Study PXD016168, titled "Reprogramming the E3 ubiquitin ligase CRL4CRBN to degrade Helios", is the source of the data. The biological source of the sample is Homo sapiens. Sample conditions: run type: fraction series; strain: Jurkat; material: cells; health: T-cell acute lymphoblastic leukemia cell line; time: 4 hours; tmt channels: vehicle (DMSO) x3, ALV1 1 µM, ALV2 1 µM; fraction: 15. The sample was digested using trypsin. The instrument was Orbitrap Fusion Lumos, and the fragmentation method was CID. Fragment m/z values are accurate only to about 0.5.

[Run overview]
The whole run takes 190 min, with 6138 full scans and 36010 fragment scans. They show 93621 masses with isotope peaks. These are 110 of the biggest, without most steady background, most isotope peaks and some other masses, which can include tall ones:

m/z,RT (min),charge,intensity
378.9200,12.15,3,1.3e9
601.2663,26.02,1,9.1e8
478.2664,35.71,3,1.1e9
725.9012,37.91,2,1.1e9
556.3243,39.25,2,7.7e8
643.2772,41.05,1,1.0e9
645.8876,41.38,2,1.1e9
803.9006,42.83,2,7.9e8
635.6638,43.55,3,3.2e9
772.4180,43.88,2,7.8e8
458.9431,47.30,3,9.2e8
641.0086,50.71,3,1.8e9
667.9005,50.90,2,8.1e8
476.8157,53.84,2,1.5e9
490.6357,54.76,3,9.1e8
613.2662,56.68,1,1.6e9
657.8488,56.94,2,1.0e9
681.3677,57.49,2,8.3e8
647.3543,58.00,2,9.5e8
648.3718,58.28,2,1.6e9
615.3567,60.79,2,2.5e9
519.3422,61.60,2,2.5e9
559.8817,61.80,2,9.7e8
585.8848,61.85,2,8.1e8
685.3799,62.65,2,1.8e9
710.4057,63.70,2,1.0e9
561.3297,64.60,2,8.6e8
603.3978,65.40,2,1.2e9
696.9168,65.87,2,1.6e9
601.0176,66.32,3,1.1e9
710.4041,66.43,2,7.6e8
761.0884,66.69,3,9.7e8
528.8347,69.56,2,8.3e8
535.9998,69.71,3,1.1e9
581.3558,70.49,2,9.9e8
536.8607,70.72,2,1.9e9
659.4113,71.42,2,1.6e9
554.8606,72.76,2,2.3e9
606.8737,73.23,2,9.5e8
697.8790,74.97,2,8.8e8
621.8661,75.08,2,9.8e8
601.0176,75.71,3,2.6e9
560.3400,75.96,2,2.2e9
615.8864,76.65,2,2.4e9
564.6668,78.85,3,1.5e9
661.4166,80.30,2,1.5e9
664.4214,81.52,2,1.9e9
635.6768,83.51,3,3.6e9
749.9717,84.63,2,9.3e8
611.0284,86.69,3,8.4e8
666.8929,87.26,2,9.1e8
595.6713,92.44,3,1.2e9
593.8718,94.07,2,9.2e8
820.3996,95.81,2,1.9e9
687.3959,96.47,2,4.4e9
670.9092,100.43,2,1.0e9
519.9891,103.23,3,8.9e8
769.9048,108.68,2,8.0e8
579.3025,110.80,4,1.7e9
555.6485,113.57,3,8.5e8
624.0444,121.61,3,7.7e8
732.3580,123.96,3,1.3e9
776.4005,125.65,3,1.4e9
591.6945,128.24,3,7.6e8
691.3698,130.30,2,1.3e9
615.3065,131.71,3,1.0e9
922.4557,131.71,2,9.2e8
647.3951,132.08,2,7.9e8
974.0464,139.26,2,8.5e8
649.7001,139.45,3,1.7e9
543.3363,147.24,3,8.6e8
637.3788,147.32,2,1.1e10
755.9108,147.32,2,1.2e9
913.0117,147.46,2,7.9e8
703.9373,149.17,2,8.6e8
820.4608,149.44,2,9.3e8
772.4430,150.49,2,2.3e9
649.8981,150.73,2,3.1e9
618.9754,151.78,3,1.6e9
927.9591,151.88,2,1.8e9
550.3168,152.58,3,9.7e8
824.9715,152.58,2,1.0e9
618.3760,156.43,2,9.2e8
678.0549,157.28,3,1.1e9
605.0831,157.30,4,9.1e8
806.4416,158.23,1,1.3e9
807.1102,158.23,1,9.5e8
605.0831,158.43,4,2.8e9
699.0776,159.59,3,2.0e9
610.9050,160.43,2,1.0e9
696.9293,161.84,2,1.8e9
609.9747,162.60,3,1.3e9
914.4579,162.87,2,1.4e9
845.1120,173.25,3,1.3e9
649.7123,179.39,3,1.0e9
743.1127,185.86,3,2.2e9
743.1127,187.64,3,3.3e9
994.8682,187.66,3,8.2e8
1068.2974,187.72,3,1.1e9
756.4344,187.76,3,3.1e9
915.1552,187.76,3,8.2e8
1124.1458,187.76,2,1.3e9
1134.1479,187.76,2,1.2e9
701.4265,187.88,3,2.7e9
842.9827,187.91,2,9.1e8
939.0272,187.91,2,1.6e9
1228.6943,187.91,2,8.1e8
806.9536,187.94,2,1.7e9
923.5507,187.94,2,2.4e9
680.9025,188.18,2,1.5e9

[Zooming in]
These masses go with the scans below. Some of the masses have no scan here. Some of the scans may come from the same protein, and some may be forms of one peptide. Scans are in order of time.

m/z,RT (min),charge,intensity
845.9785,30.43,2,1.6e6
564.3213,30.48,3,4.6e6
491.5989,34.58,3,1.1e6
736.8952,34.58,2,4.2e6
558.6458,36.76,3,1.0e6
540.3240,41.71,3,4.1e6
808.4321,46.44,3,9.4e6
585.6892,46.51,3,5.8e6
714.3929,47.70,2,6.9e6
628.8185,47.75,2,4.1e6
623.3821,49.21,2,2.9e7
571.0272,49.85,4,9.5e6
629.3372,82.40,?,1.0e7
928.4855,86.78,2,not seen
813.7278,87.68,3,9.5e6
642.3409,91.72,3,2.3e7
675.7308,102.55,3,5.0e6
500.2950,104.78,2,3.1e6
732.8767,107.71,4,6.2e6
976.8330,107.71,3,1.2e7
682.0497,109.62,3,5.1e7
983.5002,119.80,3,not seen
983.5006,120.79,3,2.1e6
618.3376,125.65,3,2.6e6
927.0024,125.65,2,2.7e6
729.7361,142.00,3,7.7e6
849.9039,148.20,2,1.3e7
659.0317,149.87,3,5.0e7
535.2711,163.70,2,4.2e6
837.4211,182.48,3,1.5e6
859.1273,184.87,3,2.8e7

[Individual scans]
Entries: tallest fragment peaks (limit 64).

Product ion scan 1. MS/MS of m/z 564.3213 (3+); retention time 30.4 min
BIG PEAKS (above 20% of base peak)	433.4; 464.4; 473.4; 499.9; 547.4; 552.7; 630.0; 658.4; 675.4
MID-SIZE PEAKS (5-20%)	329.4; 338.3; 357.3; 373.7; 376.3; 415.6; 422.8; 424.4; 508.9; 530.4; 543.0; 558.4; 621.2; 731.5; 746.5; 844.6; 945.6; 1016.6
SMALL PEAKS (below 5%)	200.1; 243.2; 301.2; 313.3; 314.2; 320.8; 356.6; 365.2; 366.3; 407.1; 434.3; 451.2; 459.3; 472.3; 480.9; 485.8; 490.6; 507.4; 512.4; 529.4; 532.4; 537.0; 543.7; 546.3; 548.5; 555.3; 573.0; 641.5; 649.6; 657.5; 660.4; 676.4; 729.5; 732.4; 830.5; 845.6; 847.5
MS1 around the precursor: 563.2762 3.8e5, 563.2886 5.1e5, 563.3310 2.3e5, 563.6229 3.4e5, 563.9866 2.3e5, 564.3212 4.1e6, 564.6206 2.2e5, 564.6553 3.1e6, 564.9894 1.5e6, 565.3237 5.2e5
Peaks accounted for: 301.2 -> b1, 338.3 -> y4++, 357.3 -> b6-H2O++, 373.7 -> y5++, 376.3 -> y1, 415.6 -> y6-H2O++ or y6-NH3++, 422.8 -> b7++, 424.4 -> y6++, 433.4 -> y2, 434.3 -> y2 isotope, 464.4 -> b8-H2O++, 472.3 -> b3, 473.4 -> b8++, 499.9 -> b9-H2O++, 508.9 -> b9++, 529.4 -> y3-H2O, 530.4 -> y3-NH3, 547.4 -> y3, 548.5 -> y3 isotope, 558.4 -> parent-H2O+++, 573.0 -> b10++, 621.2 -> b11-H2O++, 630.0 -> b11++, 657.5 -> y4-H2O, 658.4 -> b12++ or y4-NH3, 660.4 -> b5, 675.4 -> y4, 676.4 -> y4 isotope, 729.5 -> y5-NH3, 731.5 -> b6, 732.4 -> b6 isotope, 746.5 -> y5, 830.5 -> y6-NH3, 844.6 -> b7, 845.6 -> b7 isotope, 847.5 -> y6, 945.6 -> b8, 1016.6 -> b9
Best match: (tmt)-ANGTSALTAQNGK(tmt) 0.99

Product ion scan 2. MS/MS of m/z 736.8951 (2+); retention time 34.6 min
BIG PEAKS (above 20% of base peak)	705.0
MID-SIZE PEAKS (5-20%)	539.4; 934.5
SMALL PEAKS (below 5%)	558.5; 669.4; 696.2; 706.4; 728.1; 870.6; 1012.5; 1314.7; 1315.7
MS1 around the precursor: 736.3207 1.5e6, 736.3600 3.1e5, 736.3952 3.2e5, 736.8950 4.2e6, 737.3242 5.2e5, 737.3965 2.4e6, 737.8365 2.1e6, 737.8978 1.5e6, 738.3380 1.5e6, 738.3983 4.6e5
Peaks accounted for: 539.4 -> y2, 558.5 -> b3, 728.1 -> parent-H2O++, 934.5 -> b6
Best match: (tmt)-SLQM(ox)NDYK(tmt) 0.90

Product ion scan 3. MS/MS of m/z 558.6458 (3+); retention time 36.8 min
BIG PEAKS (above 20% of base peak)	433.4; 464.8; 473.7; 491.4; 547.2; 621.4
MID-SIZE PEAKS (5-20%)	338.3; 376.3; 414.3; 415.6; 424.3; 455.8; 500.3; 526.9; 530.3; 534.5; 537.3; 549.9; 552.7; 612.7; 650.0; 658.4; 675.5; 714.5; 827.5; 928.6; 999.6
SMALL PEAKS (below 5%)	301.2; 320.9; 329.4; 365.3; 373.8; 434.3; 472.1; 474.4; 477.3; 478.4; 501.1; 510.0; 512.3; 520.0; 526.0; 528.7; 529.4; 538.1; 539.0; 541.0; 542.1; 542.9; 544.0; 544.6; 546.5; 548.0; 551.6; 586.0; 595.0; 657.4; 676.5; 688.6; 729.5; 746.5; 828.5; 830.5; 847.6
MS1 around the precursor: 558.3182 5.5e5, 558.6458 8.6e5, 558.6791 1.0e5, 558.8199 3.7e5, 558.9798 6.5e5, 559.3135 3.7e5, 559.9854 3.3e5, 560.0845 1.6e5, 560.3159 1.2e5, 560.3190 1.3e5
Compared with scan 1, this peptide measures about 17.03 Da lighter. The peaks in common include that scan's y1, y2, y4, y4++, y5, y5++, y6 and y6++. Moved by the same mass, divided by the ion's charge: scan 1's b6 to 714.5, b7 to 827.5, b7++ to 414.3, b8 to 928.6, b8++ to 464.8.
Peaks accounted for: 301.2 -> b1, 338.3 -> y4++, 373.8 -> y5++, 376.3 -> y1, 414.3 -> b7++, 424.3 -> y6++, 433.4 -> y2, 434.3 -> y2 isotope, 455.8 -> b8-H2O++, 464.8 -> b8++, 491.4 -> b9-H2O++, 500.3 -> b9++, 552.7 -> parent-H2O+++, 621.4 -> b11++, 650.0 -> b12++, 658.4 -> y4-NH3, 675.5 -> y4, 676.5 -> y4 isotope, 714.5 -> b6, 729.5 -> y5-NH3, 746.5 -> y5, 827.5 -> b7, 828.5 -> b7 isotope, 830.5 -> y6-NH3, 847.6 -> y6, 928.6 -> b8, 999.6 -> b9
Best match: (tmt)-AN(-nh3)GTSALTAQNGK(tmt) 0.55

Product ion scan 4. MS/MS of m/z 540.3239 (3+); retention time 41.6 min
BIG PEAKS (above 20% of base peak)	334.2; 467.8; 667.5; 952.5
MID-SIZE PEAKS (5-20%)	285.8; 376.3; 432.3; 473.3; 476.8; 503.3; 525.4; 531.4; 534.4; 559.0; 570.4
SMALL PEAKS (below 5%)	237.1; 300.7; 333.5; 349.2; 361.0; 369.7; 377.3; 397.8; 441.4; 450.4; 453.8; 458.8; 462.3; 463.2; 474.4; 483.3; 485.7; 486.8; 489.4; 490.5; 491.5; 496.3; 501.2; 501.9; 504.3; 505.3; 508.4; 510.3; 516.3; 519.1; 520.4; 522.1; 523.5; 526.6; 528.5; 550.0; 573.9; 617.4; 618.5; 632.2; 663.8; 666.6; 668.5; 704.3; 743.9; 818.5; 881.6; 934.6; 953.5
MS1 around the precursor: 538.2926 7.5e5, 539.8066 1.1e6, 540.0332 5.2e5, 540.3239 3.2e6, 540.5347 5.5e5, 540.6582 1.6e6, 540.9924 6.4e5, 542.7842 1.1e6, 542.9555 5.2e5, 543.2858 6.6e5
Peaks accounted for: 285.8 -> y3++, 334.2 -> y4++, 397.8 -> b6++, 432.3 -> b7-H2O++, 441.4 -> b7++, 467.8 -> b8-H2O++, 473.3 -> y2, 474.4 -> y2 isotope, 476.8 -> b8++, 503.3 -> b3, 504.3 -> b3 isotope, 516.3 -> b9-H2O++, 525.4 -> b9++, 534.4 -> parent-H2O+++, 559.0 -> y9++, 570.4 -> y3, 667.5 -> y4, 668.5 -> y4 isotope, 881.6 -> b7, 934.6 -> b8-H2O, 952.5 -> b8, 953.5 -> b8 isotope
Best match: (tmt)-SSVPPPSAPPPK(tmt) 0.99

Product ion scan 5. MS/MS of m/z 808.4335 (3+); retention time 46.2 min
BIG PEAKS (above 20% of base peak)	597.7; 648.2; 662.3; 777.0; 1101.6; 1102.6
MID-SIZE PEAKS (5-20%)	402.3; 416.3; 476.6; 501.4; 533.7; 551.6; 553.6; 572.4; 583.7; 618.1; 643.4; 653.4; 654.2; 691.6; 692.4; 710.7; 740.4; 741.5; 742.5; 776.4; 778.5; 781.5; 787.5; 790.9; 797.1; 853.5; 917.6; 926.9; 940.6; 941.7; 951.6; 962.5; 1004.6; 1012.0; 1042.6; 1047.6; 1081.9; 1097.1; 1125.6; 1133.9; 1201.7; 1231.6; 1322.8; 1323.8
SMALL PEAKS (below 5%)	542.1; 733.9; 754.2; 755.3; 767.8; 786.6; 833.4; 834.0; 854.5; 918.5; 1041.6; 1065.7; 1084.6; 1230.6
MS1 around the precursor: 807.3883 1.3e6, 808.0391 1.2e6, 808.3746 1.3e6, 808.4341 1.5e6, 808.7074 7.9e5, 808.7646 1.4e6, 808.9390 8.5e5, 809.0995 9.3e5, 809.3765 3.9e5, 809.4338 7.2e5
Peaks accounted for: 501.4 -> y5, 533.7 -> b8++, 551.6 -> y11++, 572.4 -> y6, 597.7 -> b9++, 643.4 -> y7, 662.3 -> b10++, 710.7 -> b11++, 754.2 -> b12++, 781.5 -> b5, 951.6 -> b7, 1004.6 -> y10, 1012.0 -> b17++, 1065.7 -> b8, 1101.6 -> y11, 1102.6 -> y11 isotope, 1230.6 -> y12, 1322.8 -> b10
Best match: (tmt)-RPLQGVANQEPSNC(cam)AAVAVGR 0.99

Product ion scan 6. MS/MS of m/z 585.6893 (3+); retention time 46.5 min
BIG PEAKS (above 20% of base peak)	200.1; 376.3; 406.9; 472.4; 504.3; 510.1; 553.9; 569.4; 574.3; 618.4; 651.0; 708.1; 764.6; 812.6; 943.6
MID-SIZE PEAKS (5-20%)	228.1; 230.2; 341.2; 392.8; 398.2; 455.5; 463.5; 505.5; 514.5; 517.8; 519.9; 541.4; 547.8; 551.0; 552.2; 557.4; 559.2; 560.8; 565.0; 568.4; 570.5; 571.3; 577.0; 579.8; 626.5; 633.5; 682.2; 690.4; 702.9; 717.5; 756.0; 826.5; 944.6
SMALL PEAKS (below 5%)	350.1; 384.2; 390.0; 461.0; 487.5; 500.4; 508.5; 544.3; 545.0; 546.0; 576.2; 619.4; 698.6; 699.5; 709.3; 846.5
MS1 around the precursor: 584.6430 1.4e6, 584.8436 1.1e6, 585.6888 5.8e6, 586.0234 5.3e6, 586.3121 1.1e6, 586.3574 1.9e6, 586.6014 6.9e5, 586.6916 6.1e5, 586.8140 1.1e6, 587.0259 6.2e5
Peaks accounted for: 200.1 -> a2, 228.1 -> b2, 341.2 -> b3, 376.3 -> y1, 406.9 -> b5++, 455.5 -> b6++, 463.5 -> y6-H2O++, 472.4 -> y6++, 504.3 -> y2, 505.5 -> y2 isotope, 510.1 -> y9+++, 519.9 -> b7++, 547.8 -> y10+++, 560.8 -> b8-NH3++ or b8-H2O++, 569.4 -> b8++, 579.8 -> parent-H2O+++, 618.4 -> y3, 619.4 -> y3 isotope, 626.5 -> b9++, 651.0 -> y7++, 690.4 -> b10++, 708.1 -> y8++, 717.5 -> y4, 764.6 -> y9++, 812.6 -> b5, 846.5 -> y5, 943.6 -> y6, 944.6 -> y6 isotope
Best match: NILNK(tmt)PEVNQK(tmt) 0.99

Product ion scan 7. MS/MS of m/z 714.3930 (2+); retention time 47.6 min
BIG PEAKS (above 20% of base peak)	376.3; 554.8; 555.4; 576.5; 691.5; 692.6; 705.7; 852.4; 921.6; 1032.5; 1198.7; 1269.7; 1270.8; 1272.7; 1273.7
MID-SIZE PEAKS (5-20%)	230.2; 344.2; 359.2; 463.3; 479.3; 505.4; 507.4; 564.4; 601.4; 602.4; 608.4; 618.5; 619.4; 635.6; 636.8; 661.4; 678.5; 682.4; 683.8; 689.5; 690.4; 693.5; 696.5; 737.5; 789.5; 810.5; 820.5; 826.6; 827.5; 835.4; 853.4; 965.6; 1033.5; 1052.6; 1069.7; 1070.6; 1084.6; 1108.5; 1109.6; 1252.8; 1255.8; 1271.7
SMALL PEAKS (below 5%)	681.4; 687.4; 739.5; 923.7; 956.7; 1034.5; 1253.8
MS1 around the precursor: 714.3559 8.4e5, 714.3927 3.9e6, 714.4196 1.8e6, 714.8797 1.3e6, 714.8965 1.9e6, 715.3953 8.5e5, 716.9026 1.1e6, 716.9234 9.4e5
Peaks accounted for: 344.2 -> b1, 376.3 -> y1, 463.3 -> y2, 479.3 -> a2, 507.4 -> b2, 576.5 -> y3, 608.4 -> b3, 691.5 -> y4, 705.7 -> parent-H2O++, 737.5 -> b4, 820.5 -> y5, 835.4 -> b5-NH3, 852.4 -> b5, 853.4 -> b5 isotope, 921.6 -> y6, 965.6 -> b6, 1052.6 -> b7, 1084.6 -> y7
Best match: (tmt)-NYTEDLSK(tmt) 0.99

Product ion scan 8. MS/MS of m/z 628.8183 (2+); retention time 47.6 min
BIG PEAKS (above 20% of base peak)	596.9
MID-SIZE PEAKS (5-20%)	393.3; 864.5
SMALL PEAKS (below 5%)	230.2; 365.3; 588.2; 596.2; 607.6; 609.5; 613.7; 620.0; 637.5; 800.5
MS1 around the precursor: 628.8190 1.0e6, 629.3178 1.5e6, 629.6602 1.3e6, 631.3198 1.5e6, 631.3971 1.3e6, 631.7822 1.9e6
Peaks accounted for: 365.3 -> a1, 393.3 -> b1, 609.5 -> a3, 620.0 -> parent-H2O++, 637.5 -> b3, 864.5 -> y7
Best match: (tmt)-YPFPM(ox)SNR 0.90

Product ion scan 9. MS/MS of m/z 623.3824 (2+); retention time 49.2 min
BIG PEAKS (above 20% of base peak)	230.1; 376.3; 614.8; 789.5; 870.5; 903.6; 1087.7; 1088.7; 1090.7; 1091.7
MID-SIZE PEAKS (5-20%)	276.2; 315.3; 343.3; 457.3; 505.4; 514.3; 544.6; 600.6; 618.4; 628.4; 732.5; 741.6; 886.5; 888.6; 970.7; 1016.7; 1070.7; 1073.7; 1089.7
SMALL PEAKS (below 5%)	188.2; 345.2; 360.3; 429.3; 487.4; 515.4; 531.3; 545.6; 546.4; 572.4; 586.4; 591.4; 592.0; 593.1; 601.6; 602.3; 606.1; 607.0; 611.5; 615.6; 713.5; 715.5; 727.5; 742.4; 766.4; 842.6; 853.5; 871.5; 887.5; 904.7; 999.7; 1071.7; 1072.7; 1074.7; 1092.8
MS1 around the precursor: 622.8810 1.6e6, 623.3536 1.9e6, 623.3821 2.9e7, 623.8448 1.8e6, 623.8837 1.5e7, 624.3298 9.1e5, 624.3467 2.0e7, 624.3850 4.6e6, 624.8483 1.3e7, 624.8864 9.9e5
Peaks accounted for: 315.3 -> a1, 343.3 -> b1, 376.3 -> y1, 429.3 -> a2, 457.3 -> b2, 505.4 -> y2, 514.3 -> b3, 515.4 -> b3 isotope, 611.5 -> b4-NH3, 614.8 -> parent-H2O++, 618.4 -> y3, 628.4 -> b4, 713.5 -> a5, 715.5 -> y4-NH3, 732.5 -> y4, 741.6 -> b5, 742.4 -> b5 isotope, 789.5 -> y5, 842.6 -> a6, 853.5 -> b6-NH3, 870.5 -> b6, 871.5 -> b6 isotope, 886.5 -> y6-NH3, 887.5 -> y6-NH3 isotope, 903.6 -> y6, 904.7 -> y6 isotope
Best match: (tmt)-LNGNLEK(tmt) 0.99

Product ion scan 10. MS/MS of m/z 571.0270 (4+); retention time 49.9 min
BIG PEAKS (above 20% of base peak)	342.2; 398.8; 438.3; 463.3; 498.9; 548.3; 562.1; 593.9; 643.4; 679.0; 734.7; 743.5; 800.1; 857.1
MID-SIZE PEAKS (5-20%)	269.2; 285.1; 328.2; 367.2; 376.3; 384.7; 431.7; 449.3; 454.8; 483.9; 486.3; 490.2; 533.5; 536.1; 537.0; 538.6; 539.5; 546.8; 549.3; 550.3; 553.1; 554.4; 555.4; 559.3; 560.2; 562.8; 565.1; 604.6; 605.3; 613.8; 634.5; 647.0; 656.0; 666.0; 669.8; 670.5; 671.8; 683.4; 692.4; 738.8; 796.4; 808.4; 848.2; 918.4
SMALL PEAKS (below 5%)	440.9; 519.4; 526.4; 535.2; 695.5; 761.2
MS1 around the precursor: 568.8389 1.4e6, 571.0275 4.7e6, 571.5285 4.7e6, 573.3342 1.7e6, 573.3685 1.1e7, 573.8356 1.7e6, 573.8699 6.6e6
Peaks accounted for: 269.2 -> y2, 342.2 -> b4++, 367.2 -> b1, 398.8 -> b5++, 438.3 -> b2, 463.3 -> b6++, 498.9 -> b7++, 537.0 -> y9++, 548.3 -> b8++, 593.9 -> y10++, 643.4 -> y11++, 647.0 -> b10-H2O++, 656.0 -> b10++, 679.0 -> y12++, 683.4 -> b4, 743.5 -> y13++, 796.4 -> b5, 800.1 -> y14++, 808.4 -> y7, 857.1 -> y15++
Best match: (tmt)-HAMNLEAVNTYEGTHDIH 0.99

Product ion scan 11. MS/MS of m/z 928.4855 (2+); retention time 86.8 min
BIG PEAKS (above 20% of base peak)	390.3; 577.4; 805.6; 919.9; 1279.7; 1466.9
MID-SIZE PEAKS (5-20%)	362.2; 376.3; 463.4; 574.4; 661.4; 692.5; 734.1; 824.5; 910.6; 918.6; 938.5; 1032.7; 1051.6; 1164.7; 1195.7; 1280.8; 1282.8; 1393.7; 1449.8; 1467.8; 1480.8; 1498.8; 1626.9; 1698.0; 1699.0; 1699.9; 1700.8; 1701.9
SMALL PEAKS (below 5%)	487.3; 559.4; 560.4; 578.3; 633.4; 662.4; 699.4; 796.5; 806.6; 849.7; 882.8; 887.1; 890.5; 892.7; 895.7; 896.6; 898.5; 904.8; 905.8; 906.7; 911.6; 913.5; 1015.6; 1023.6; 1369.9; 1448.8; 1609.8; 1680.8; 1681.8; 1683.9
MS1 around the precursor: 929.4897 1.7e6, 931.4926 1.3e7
Peaks accounted for: 362.2 -> a1, 376.3 -> y1, 390.3 -> b1, 463.4 -> y2, 487.3 -> b2, 559.4 -> y3-H2O, 560.4 -> y3-NH3, 574.4 -> b3, 577.4 -> y3, 578.3 -> y3 isotope, 633.4 -> a4, 661.4 -> b4, 662.4 -> b4 isotope, 692.5 -> y4, 734.1 -> y11++, 796.5 -> a5, 805.6 -> y5, 824.5 -> b5, 918.6 -> y6, 919.9 -> parent-H2O++, 938.5 -> b6, 1015.6 -> y7-NH3, 1023.6 -> a7, 1032.7 -> y7, 1051.6 -> b7, 1164.7 -> b8, 1195.7 -> y8, 1279.7 -> b9, 1280.8 -> b9 isotope, 1282.8 -> y9, 1369.9 -> y10, 1393.7 -> b10, 1448.8 -> y11-H2O, 1449.8 -> y11-NH3, 1466.9 -> y11, 1467.8 -> y11 isotope, 1480.8 -> b11
Best match: (tmt)-C(cam)PSSYNILDNSK(tmt) 0.99

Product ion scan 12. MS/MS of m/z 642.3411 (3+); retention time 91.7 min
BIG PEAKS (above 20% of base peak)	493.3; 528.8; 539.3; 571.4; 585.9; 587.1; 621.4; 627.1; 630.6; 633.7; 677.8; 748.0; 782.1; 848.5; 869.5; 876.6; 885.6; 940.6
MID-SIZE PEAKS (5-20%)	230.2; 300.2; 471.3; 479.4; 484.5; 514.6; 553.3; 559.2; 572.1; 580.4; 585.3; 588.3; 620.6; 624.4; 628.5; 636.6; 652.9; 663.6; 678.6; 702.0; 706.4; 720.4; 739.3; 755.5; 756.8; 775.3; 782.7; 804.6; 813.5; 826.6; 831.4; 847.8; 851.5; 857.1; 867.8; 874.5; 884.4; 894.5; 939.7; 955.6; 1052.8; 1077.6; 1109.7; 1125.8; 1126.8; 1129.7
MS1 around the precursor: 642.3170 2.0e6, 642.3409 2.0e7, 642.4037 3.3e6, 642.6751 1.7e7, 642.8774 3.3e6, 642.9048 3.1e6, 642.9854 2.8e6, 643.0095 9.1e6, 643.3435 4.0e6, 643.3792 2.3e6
Peaks accounted for: 300.2 -> y3, 493.3 -> b6++, 528.8 -> b7++, 539.3 -> y11++, 553.3 -> y6-H2O, 571.4 -> y6, 585.9 -> b8++, 621.4 -> b3, 624.4 -> y7-H2O, 636.6 -> parent-H2O+++, 652.9 -> y13++, 677.8 -> b10++, 706.4 -> b11++, 720.4 -> b4, 748.0 -> b12-H2O++, 755.5 -> y8, 756.8 -> b12++, 804.6 -> b13-H2O++, 813.5 -> b13++, 848.5 -> b5, 851.5 -> y9-H2O, 857.1 -> b14++, 869.5 -> y9, 876.6 -> b15-H2O++, 885.6 -> b15++, 940.6 -> y10, 1077.6 -> y11
Best match: (tmt)-IYDVQHANLAGTLSGH 0.99

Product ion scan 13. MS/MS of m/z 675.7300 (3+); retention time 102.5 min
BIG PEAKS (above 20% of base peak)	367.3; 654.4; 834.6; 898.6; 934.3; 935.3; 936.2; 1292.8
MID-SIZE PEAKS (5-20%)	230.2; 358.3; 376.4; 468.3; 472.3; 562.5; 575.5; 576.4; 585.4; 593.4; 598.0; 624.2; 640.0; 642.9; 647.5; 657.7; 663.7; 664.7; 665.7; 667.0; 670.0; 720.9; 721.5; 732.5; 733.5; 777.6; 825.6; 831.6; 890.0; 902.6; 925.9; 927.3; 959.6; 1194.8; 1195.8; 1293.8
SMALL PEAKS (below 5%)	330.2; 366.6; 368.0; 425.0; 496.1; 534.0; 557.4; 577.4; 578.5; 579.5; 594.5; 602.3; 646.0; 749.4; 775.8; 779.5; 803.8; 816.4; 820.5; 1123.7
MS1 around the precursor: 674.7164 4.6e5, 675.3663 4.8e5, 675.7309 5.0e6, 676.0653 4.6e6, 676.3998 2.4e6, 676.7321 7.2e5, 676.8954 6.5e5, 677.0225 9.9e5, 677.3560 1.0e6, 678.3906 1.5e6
Peaks accounted for: 358.3 -> b1, 367.3 -> y2++, 376.4 -> y1, 425.0 -> y3++, 468.3 -> y4++, 472.3 -> b2, 534.0 -> y5++, 557.4 -> a3, 562.5 -> y6++, 585.4 -> b3, 598.0 -> y7++, 647.5 -> y8++, 670.0 -> parent-H2O+++, 720.9 -> y9++, 732.5 -> b4, 777.6 -> y10++, 825.6 -> b11++ or y11-H2O++, 831.6 -> b5, 834.6 -> y11++, 902.6 -> b6, 959.6 -> b7, 1123.7 -> y6, 1194.8 -> y7, 1195.8 -> y7 isotope, 1292.8 -> b10
Best match: (tmt)-QNLFVAGMSDK(tmt)K(tmt) 0.99

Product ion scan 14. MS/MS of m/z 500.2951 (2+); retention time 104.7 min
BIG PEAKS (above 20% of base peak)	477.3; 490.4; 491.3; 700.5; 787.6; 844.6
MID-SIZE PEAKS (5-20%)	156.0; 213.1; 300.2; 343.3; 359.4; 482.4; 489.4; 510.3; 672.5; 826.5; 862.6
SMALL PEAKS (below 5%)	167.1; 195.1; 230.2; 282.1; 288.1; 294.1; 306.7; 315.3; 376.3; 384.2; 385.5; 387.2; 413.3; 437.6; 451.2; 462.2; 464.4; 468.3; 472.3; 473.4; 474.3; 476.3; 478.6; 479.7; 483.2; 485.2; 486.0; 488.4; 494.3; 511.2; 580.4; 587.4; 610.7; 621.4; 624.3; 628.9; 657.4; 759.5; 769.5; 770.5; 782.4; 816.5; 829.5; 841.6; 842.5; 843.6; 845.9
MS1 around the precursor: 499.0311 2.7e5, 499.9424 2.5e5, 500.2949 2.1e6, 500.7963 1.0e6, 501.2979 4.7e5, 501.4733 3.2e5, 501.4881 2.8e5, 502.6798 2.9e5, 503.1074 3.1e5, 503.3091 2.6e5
Peaks accounted for: 156.0 -> y1, 195.1 -> y2-H2O, 213.1 -> y2, 300.2 -> y3, 343.3 -> b1, 472.3 -> b2-H2O, 490.4 -> b2, 491.3 -> parent-H2O++, 510.3 -> y5, 511.2 -> y5 isotope, 657.4 -> y6, 672.5 -> a4, 700.5 -> b4, 759.5 -> a5, 769.5 -> b5-H2O, 787.6 -> b5, 826.5 -> b6-H2O, 844.6 -> b6
Best match: (tmt)-LFPLSGH 0.99

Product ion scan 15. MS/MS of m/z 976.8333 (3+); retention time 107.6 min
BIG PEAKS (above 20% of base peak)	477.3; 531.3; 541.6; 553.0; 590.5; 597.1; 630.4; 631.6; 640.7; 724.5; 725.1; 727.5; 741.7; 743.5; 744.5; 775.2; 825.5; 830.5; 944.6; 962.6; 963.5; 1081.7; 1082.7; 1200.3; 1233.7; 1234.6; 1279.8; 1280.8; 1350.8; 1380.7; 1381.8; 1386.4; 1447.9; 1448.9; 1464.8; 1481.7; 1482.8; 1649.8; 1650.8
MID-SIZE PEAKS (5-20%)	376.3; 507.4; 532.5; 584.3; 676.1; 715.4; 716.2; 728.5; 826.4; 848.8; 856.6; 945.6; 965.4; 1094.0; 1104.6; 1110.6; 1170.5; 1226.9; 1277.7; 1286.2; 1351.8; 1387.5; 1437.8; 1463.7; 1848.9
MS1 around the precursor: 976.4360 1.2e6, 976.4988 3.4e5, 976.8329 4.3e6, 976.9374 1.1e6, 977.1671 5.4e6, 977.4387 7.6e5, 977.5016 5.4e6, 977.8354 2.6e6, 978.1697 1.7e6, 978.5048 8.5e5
Peaks accounted for: 376.3 -> y1, 477.3 -> y2, 531.3 -> b3, 532.5 -> b3 isotope, 541.6 -> y7++, 553.0 -> b8++, 590.5 -> y3, 630.4 -> b4, 640.7 -> y9++, 676.1 -> y10++, 715.4 -> y11-H2O++ or a5, 724.5 -> y11++, 727.5 -> y4, 728.5 -> y4 isotope, 741.7 -> b11++, 743.5 -> b5, 744.5 -> b5 isotope, 775.2 -> y12++, 825.5 -> b13++, 830.5 -> b6, 848.8 -> y13++, 856.6 -> y5, 944.6 -> b7, 945.6 -> b7 isotope, 1081.7 -> y7, 1082.7 -> y7 isotope, 1094.0 -> y17++, 1104.6 -> b8, 1170.5 -> b19++, 1226.9 -> b20++, 1233.7 -> b9, 1234.6 -> b9 isotope, 1279.8 -> y9, 1280.8 -> y9 isotope, 1350.8 -> y10, 1351.8 -> y10 isotope, 1380.7 -> b10, 1381.8 -> b10 isotope, 1447.9 -> y11, 1448.9 -> y11 isotope, 1463.7 -> b11-H2O, 1464.8 -> b11-NH3, 1481.7 -> b11, 1482.8 -> b11 isotope, 1649.8 -> b13, 1650.8 -> b13 isotope
Best match: (tmt)-EGDVLSNC(cam)EFTPAPTPQEHLTK(tmt) 0.99

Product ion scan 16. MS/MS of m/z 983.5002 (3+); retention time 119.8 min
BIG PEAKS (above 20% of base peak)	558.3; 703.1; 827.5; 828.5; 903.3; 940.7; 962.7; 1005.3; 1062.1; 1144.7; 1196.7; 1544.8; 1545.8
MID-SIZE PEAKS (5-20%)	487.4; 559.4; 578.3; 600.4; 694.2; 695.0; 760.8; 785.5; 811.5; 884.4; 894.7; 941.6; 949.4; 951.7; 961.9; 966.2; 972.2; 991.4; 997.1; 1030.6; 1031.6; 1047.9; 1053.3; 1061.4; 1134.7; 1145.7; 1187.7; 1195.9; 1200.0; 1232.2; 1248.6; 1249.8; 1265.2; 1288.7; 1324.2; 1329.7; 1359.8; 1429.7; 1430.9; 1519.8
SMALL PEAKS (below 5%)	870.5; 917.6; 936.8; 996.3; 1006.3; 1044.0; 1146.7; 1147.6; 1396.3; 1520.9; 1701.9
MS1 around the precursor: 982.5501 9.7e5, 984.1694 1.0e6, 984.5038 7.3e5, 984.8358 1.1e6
Peaks accounted for: 558.3 -> y6, 559.4 -> y6 isotope, 600.4 -> b4, 703.1 -> y15++, 760.8 -> y16++, 785.5 -> b6, 827.5 -> y9, 828.5 -> y9 isotope, 903.3 -> y19++, 940.7 -> y10, 941.6 -> y10 isotope, 1005.3 -> b18++, 1030.6 -> b8, 1061.4 -> b19++, 1134.7 -> y12, 1144.7 -> b9, 1145.7 -> b9 isotope, 1248.6 -> y13, 1429.7 -> b12, 1430.9 -> b12 isotope, 1519.8 -> y16, 1520.9 -> y16 isotope, 1544.8 -> b13
Best match: (tmt)-SGLLGQMNNPSTN(deam)GVNGHLPGDALAAGR 0.85; else (tmt)-SGLLGQMNNPSTNGVN(deam)GHLPGDALAAGR 0.05

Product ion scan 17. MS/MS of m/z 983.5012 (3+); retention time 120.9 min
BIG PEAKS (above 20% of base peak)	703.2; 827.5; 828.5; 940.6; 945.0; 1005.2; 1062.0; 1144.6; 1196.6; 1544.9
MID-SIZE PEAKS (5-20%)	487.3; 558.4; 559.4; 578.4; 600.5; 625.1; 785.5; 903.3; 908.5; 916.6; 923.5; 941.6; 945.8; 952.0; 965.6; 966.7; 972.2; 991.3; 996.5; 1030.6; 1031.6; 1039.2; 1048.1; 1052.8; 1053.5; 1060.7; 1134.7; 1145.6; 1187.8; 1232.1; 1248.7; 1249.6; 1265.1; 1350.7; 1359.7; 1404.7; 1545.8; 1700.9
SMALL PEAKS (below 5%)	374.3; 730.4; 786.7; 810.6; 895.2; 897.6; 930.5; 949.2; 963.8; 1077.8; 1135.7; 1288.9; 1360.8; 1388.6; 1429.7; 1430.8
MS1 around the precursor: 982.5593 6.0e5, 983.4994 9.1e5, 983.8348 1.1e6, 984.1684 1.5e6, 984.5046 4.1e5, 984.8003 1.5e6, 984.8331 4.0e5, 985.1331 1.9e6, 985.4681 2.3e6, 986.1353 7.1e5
The same precursor as scan 16. The peaks in common include that scan's b18++, y6, y9, y10, y12, y13, y15++ and y19++.
Peaks accounted for: 558.4 -> y6, 559.4 -> y6 isotope, 600.5 -> b4, 703.2 -> y15++, 730.4 -> y8, 785.5 -> b6, 827.5 -> y9, 828.5 -> y9 isotope, 903.3 -> y19++, 916.6 -> b7, 923.5 -> y10-NH3, 940.6 -> y10, 941.6 -> y10 isotope, 1005.2 -> b18++, 1030.6 -> b8, 1062.0 -> b19++, 1077.8 -> y11, 1134.7 -> y12, 1135.7 -> y12 isotope, 1144.6 -> b9, 1145.6 -> b9 isotope, 1196.6 -> b22++, 1232.1 -> y25++ or b23++, 1248.7 -> y13, 1404.7 -> y15, 1429.7 -> b12, 1430.8 -> b12 isotope, 1544.9 -> b13, 1545.8 -> b13 isotope, 1700.9 -> b15
Best match: (tmt)-SGLLGQMNNPSTN(deam)GVNGHLPGDALAAGR 0.90

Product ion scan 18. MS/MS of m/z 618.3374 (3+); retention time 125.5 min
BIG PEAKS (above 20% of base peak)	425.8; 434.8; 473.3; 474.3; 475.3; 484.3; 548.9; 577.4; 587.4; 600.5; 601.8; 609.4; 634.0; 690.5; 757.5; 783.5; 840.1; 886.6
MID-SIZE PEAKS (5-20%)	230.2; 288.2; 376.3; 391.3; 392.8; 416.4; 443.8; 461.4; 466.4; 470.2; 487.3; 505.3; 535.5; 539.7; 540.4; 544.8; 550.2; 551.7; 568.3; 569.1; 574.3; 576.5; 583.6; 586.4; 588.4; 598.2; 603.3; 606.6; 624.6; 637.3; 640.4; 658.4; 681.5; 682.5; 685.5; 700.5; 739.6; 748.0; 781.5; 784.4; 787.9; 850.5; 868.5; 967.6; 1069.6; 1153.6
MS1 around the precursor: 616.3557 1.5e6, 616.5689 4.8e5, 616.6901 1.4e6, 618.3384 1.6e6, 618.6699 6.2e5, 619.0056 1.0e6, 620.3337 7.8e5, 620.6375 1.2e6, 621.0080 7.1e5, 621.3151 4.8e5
Peaks accounted for: 288.2 -> y2, 391.3 -> b5++, 434.8 -> y8-H2O++ or b6++, 443.8 -> y8++, 473.3 -> b2, 474.3 -> y4, 475.3 -> b7-H2O++, 484.3 -> b7++, 548.9 -> b8++, 568.3 -> b9-H2O++, 577.4 -> b9++, 587.4 -> y5, 588.4 -> y5 isotope, 634.0 -> b10++, 681.5 -> b11-H2O++, 690.5 -> b11++, 700.5 -> y6, 748.0 -> b12++, 757.5 -> y7, 781.5 -> b5, 783.5 -> b13++, 840.1 -> b14++, 850.5 -> b6-H2O, 868.5 -> b6, 886.6 -> y8, 967.6 -> b7 or y9-H2O, 1153.6 -> b9
Best match: (tmt)-DQPPNSVEGLLN(deam)ALR 0.98

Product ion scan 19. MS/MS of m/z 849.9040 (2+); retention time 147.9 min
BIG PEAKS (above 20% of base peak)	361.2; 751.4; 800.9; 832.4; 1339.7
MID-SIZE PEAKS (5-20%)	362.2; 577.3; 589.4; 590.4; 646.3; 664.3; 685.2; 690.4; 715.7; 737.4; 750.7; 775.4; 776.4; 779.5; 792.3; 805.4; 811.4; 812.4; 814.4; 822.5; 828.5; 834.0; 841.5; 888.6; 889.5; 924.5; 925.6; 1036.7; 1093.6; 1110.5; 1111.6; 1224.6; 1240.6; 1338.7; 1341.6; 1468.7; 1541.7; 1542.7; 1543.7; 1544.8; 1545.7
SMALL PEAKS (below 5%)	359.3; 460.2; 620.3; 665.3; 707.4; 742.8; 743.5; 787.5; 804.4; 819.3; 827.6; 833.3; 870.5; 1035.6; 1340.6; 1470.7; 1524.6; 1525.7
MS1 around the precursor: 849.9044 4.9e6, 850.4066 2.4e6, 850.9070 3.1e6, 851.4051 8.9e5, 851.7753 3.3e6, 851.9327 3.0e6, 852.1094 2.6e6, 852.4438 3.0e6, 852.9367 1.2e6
Peaks accounted for: 359.3 -> b1, 361.2 -> y3, 362.2 -> y3 isotope, 460.2 -> b2, 589.4 -> b3, 590.4 -> b3 isotope, 620.3 -> y10++, 646.3 -> y6-H2O, 664.3 -> y6, 665.3 -> y6 isotope, 775.4 -> b4, 811.4 -> y7, 870.5 -> b5-H2O, 888.6 -> b5, 924.5 -> y8, 1035.6 -> b6, 1093.6 -> y9-NH3, 1110.5 -> y9, 1338.7 -> b9, 1524.6 -> b11, 1525.7 -> b11 isotope
Best match: (tmt)-ETEWLFGMDEGR 0.99

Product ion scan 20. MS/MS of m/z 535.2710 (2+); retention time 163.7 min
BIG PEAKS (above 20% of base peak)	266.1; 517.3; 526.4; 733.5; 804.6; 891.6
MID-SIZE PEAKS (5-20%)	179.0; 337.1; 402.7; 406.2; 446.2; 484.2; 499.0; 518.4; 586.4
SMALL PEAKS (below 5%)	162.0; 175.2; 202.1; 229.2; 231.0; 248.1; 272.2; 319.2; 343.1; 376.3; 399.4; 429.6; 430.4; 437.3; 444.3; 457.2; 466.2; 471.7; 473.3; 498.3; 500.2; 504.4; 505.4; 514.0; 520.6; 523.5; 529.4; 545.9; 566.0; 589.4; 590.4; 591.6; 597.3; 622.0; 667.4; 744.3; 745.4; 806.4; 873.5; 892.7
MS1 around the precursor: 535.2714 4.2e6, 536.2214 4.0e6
Peaks accounted for: 179.0 -> y1, 248.1 -> y2-H2O, 266.1 -> y2, 319.2 -> y3-H2O, 337.1 -> y3, 473.3 -> b2, 484.2 -> y4, 526.4 -> parent-H2O++, 586.4 -> b3, 733.5 -> b4, 804.6 -> b5, 891.6 -> b6, 892.7 -> b6 isotope
Best match: (tmt)-GWLFASC(cam) 0.99

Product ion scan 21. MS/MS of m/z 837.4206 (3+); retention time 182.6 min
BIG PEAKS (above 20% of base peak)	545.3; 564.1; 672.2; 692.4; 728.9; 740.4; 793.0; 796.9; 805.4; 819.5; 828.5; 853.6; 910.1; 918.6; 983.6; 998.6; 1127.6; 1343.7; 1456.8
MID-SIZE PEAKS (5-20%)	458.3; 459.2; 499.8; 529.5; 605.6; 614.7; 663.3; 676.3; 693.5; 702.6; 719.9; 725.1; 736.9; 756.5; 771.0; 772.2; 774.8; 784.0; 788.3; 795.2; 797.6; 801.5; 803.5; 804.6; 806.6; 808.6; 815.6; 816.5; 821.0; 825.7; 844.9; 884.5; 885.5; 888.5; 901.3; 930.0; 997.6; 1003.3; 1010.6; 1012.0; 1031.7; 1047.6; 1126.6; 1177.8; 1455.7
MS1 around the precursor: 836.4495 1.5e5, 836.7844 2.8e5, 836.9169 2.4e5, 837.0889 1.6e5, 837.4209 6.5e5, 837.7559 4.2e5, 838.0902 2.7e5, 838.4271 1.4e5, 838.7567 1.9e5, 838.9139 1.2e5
Peaks accounted for: 529.5 -> b2, 545.3 -> y5, 676.3 -> b9++, 692.4 -> y6, 693.5 -> y6 isotope, 740.4 -> b10++, 796.9 -> b11++, 805.4 -> y7, 806.6 -> y7 isotope, 853.6 -> b12++, 888.5 -> b5, 910.1 -> b13++, 918.6 -> y8, 983.6 -> b14++, 1012.0 -> b15++, 1031.7 -> y9, 1047.6 -> b16++
Best match: (tmt)-WLAC(cam)QSM(ox)DNQILIFGAQNR 0.90

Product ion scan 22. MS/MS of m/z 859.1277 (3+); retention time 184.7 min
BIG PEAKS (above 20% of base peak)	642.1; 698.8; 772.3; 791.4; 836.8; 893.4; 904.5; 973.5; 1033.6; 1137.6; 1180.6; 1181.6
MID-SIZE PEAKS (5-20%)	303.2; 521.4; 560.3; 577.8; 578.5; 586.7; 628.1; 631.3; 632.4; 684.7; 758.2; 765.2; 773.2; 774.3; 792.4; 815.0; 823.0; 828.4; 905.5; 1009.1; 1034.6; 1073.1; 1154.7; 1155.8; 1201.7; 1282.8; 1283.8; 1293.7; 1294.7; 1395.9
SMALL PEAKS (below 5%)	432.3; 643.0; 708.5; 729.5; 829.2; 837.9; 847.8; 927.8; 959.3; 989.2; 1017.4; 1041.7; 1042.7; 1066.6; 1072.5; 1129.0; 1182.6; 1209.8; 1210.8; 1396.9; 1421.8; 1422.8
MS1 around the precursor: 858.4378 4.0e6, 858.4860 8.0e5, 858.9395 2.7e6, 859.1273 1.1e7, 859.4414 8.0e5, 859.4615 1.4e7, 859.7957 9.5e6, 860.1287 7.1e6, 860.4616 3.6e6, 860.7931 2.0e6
Peaks accounted for: 303.2 -> y2, 432.3 -> y3, 521.4 -> b8++, 560.3 -> y4, 577.8 -> b9++, 631.3 -> y5, 632.4 -> y5 isotope, 642.1 -> b10++, 698.8 -> b11++, 729.5 -> b4, 772.3 -> b12++, 774.3 -> y6-NH3, 791.4 -> y6, 792.4 -> y6 isotope, 836.8 -> b13++, 893.4 -> b14++, 904.5 -> y7, 905.5 -> y7 isotope, 973.5 -> y17++, 1033.6 -> y8, 1034.6 -> y8 isotope, 1041.7 -> b8, 1154.7 -> b9, 1155.8 -> b9 isotope, 1180.6 -> y9, 1181.6 -> y9 isotope, 1282.8 -> b10, 1283.8 -> b10 isotope, 1293.7 -> y10, 1294.7 -> y10 isotope, 1395.9 -> b11, 1396.9 -> b11 isotope, 1421.8 -> y11, 1422.8 -> y11 isotope
Best match: (tmt)-FRPVPGSALQIFELC(cam)AQEQR 0.99

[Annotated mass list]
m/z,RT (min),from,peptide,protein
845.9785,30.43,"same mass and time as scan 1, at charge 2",(tmt)-ANGTSALTAQNGK(tmt),NOLC1
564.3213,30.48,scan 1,(tmt)-ANGTSALTAQNGK(tmt),NOLC1
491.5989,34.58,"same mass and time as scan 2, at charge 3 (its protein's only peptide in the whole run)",(tmt)-SLQM(ox)NDYK(tmt),MED23 (rests on one peptide)
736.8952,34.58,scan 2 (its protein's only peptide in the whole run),(tmt)-SLQM(ox)NDYK(tmt),MED23 (rests on one peptide)
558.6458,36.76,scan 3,(tmt)-AN(-nh3)GTSALTAQNGK(tmt) (uncertain),"NOLC1, if the peptide is right"
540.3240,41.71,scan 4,(tmt)-SSVPPPSAPPPK(tmt),NOLC1
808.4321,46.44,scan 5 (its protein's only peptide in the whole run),(tmt)-RPLQGVANQEPSNC(cam)AAVAVGR,APEX2 (rests on one peptide)
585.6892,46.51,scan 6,NILNK(tmt)PEVNQK(tmt),KIF11
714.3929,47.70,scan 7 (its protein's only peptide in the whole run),(tmt)-NYTEDLSK(tmt),HPS3 (rests on one peptide)
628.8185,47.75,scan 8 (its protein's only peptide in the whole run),(tmt)-YPFPM(ox)SNR,PCTP (rests on one peptide)
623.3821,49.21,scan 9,(tmt)-LNGNLEK(tmt),KIF11
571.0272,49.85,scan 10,(tmt)-HAMNLEAVNTYEGTHDIH,GCDH
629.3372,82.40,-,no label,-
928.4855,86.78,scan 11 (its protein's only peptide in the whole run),(tmt)-C(cam)PSSYNILDNSK(tmt),NT5C3B (rests on one peptide)
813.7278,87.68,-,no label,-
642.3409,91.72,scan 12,(tmt)-IYDVQHANLAGTLSGH,SKIC8
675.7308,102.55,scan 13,(tmt)-QNLFVAGMSDK(tmt)K(tmt),CDC40
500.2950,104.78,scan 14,(tmt)-LFPLSGH,CDC40
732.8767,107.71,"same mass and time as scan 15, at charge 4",(tmt)-EGDVLSNC(cam)EFTPAPTPQEHLTK(tmt),TTC27
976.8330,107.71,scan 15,(tmt)-EGDVLSNC(cam)EFTPAPTPQEHLTK(tmt),TTC27
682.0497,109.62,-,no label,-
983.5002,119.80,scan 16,(tmt)-SGLLGQMNNPSTN(deam)GVNGHLPGDALAAGR (site uncertain),MED4
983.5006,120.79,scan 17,(tmt)-SGLLGQMNNPSTN(deam)GVNGHLPGDALAAGR,MED4
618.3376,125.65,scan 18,(tmt)-DQPPNSVEGLLN(deam)ALR,CYRIB
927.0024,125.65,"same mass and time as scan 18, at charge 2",(tmt)-DQPPNSVEGLLN(deam)ALR,CYRIB
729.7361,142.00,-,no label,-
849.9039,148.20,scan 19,(tmt)-ETEWLFGMDEGR,METTL13
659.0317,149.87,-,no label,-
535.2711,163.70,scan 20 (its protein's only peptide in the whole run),(tmt)-GWLFASC(cam),TBL3 (rests on one peptide)
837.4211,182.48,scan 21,(tmt)-WLAC(cam)QSM(ox)DNQILIFGAQNR,CDC40
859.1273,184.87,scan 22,(tmt)-FRPVPGSALQIFELC(cam)AQEQR,METTL13

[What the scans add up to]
- Scans 1 and 4: 2 peptides of Nucleolar and coiled-body phosphoprotein 1 (NOLC1, Q14978). These scans cover residues 290-301 and 546-558 of its 699 residues. Scan 3 may belong here too.
- Scans 6 and 9: 2 peptides of Kinesin-like protein KIF11 (KIF11, P52732). These scans cover residues 358-368 and 804-810 of its 1056 residues.
- Scans 13, 14 and 21: 3 peptides of Pre-mRNA-processing factor 17 (CDC40, O60508). These scans cover residues 296-302, 388-399 and 475-493 of its 579 residues.
- Scans 19 and 22: 2 peptides of eEF1A lysine and N-terminal methyltransferase (METTL13, Q8N6R0). These scans cover residues 212-231 and 310-321 of its 699 residues.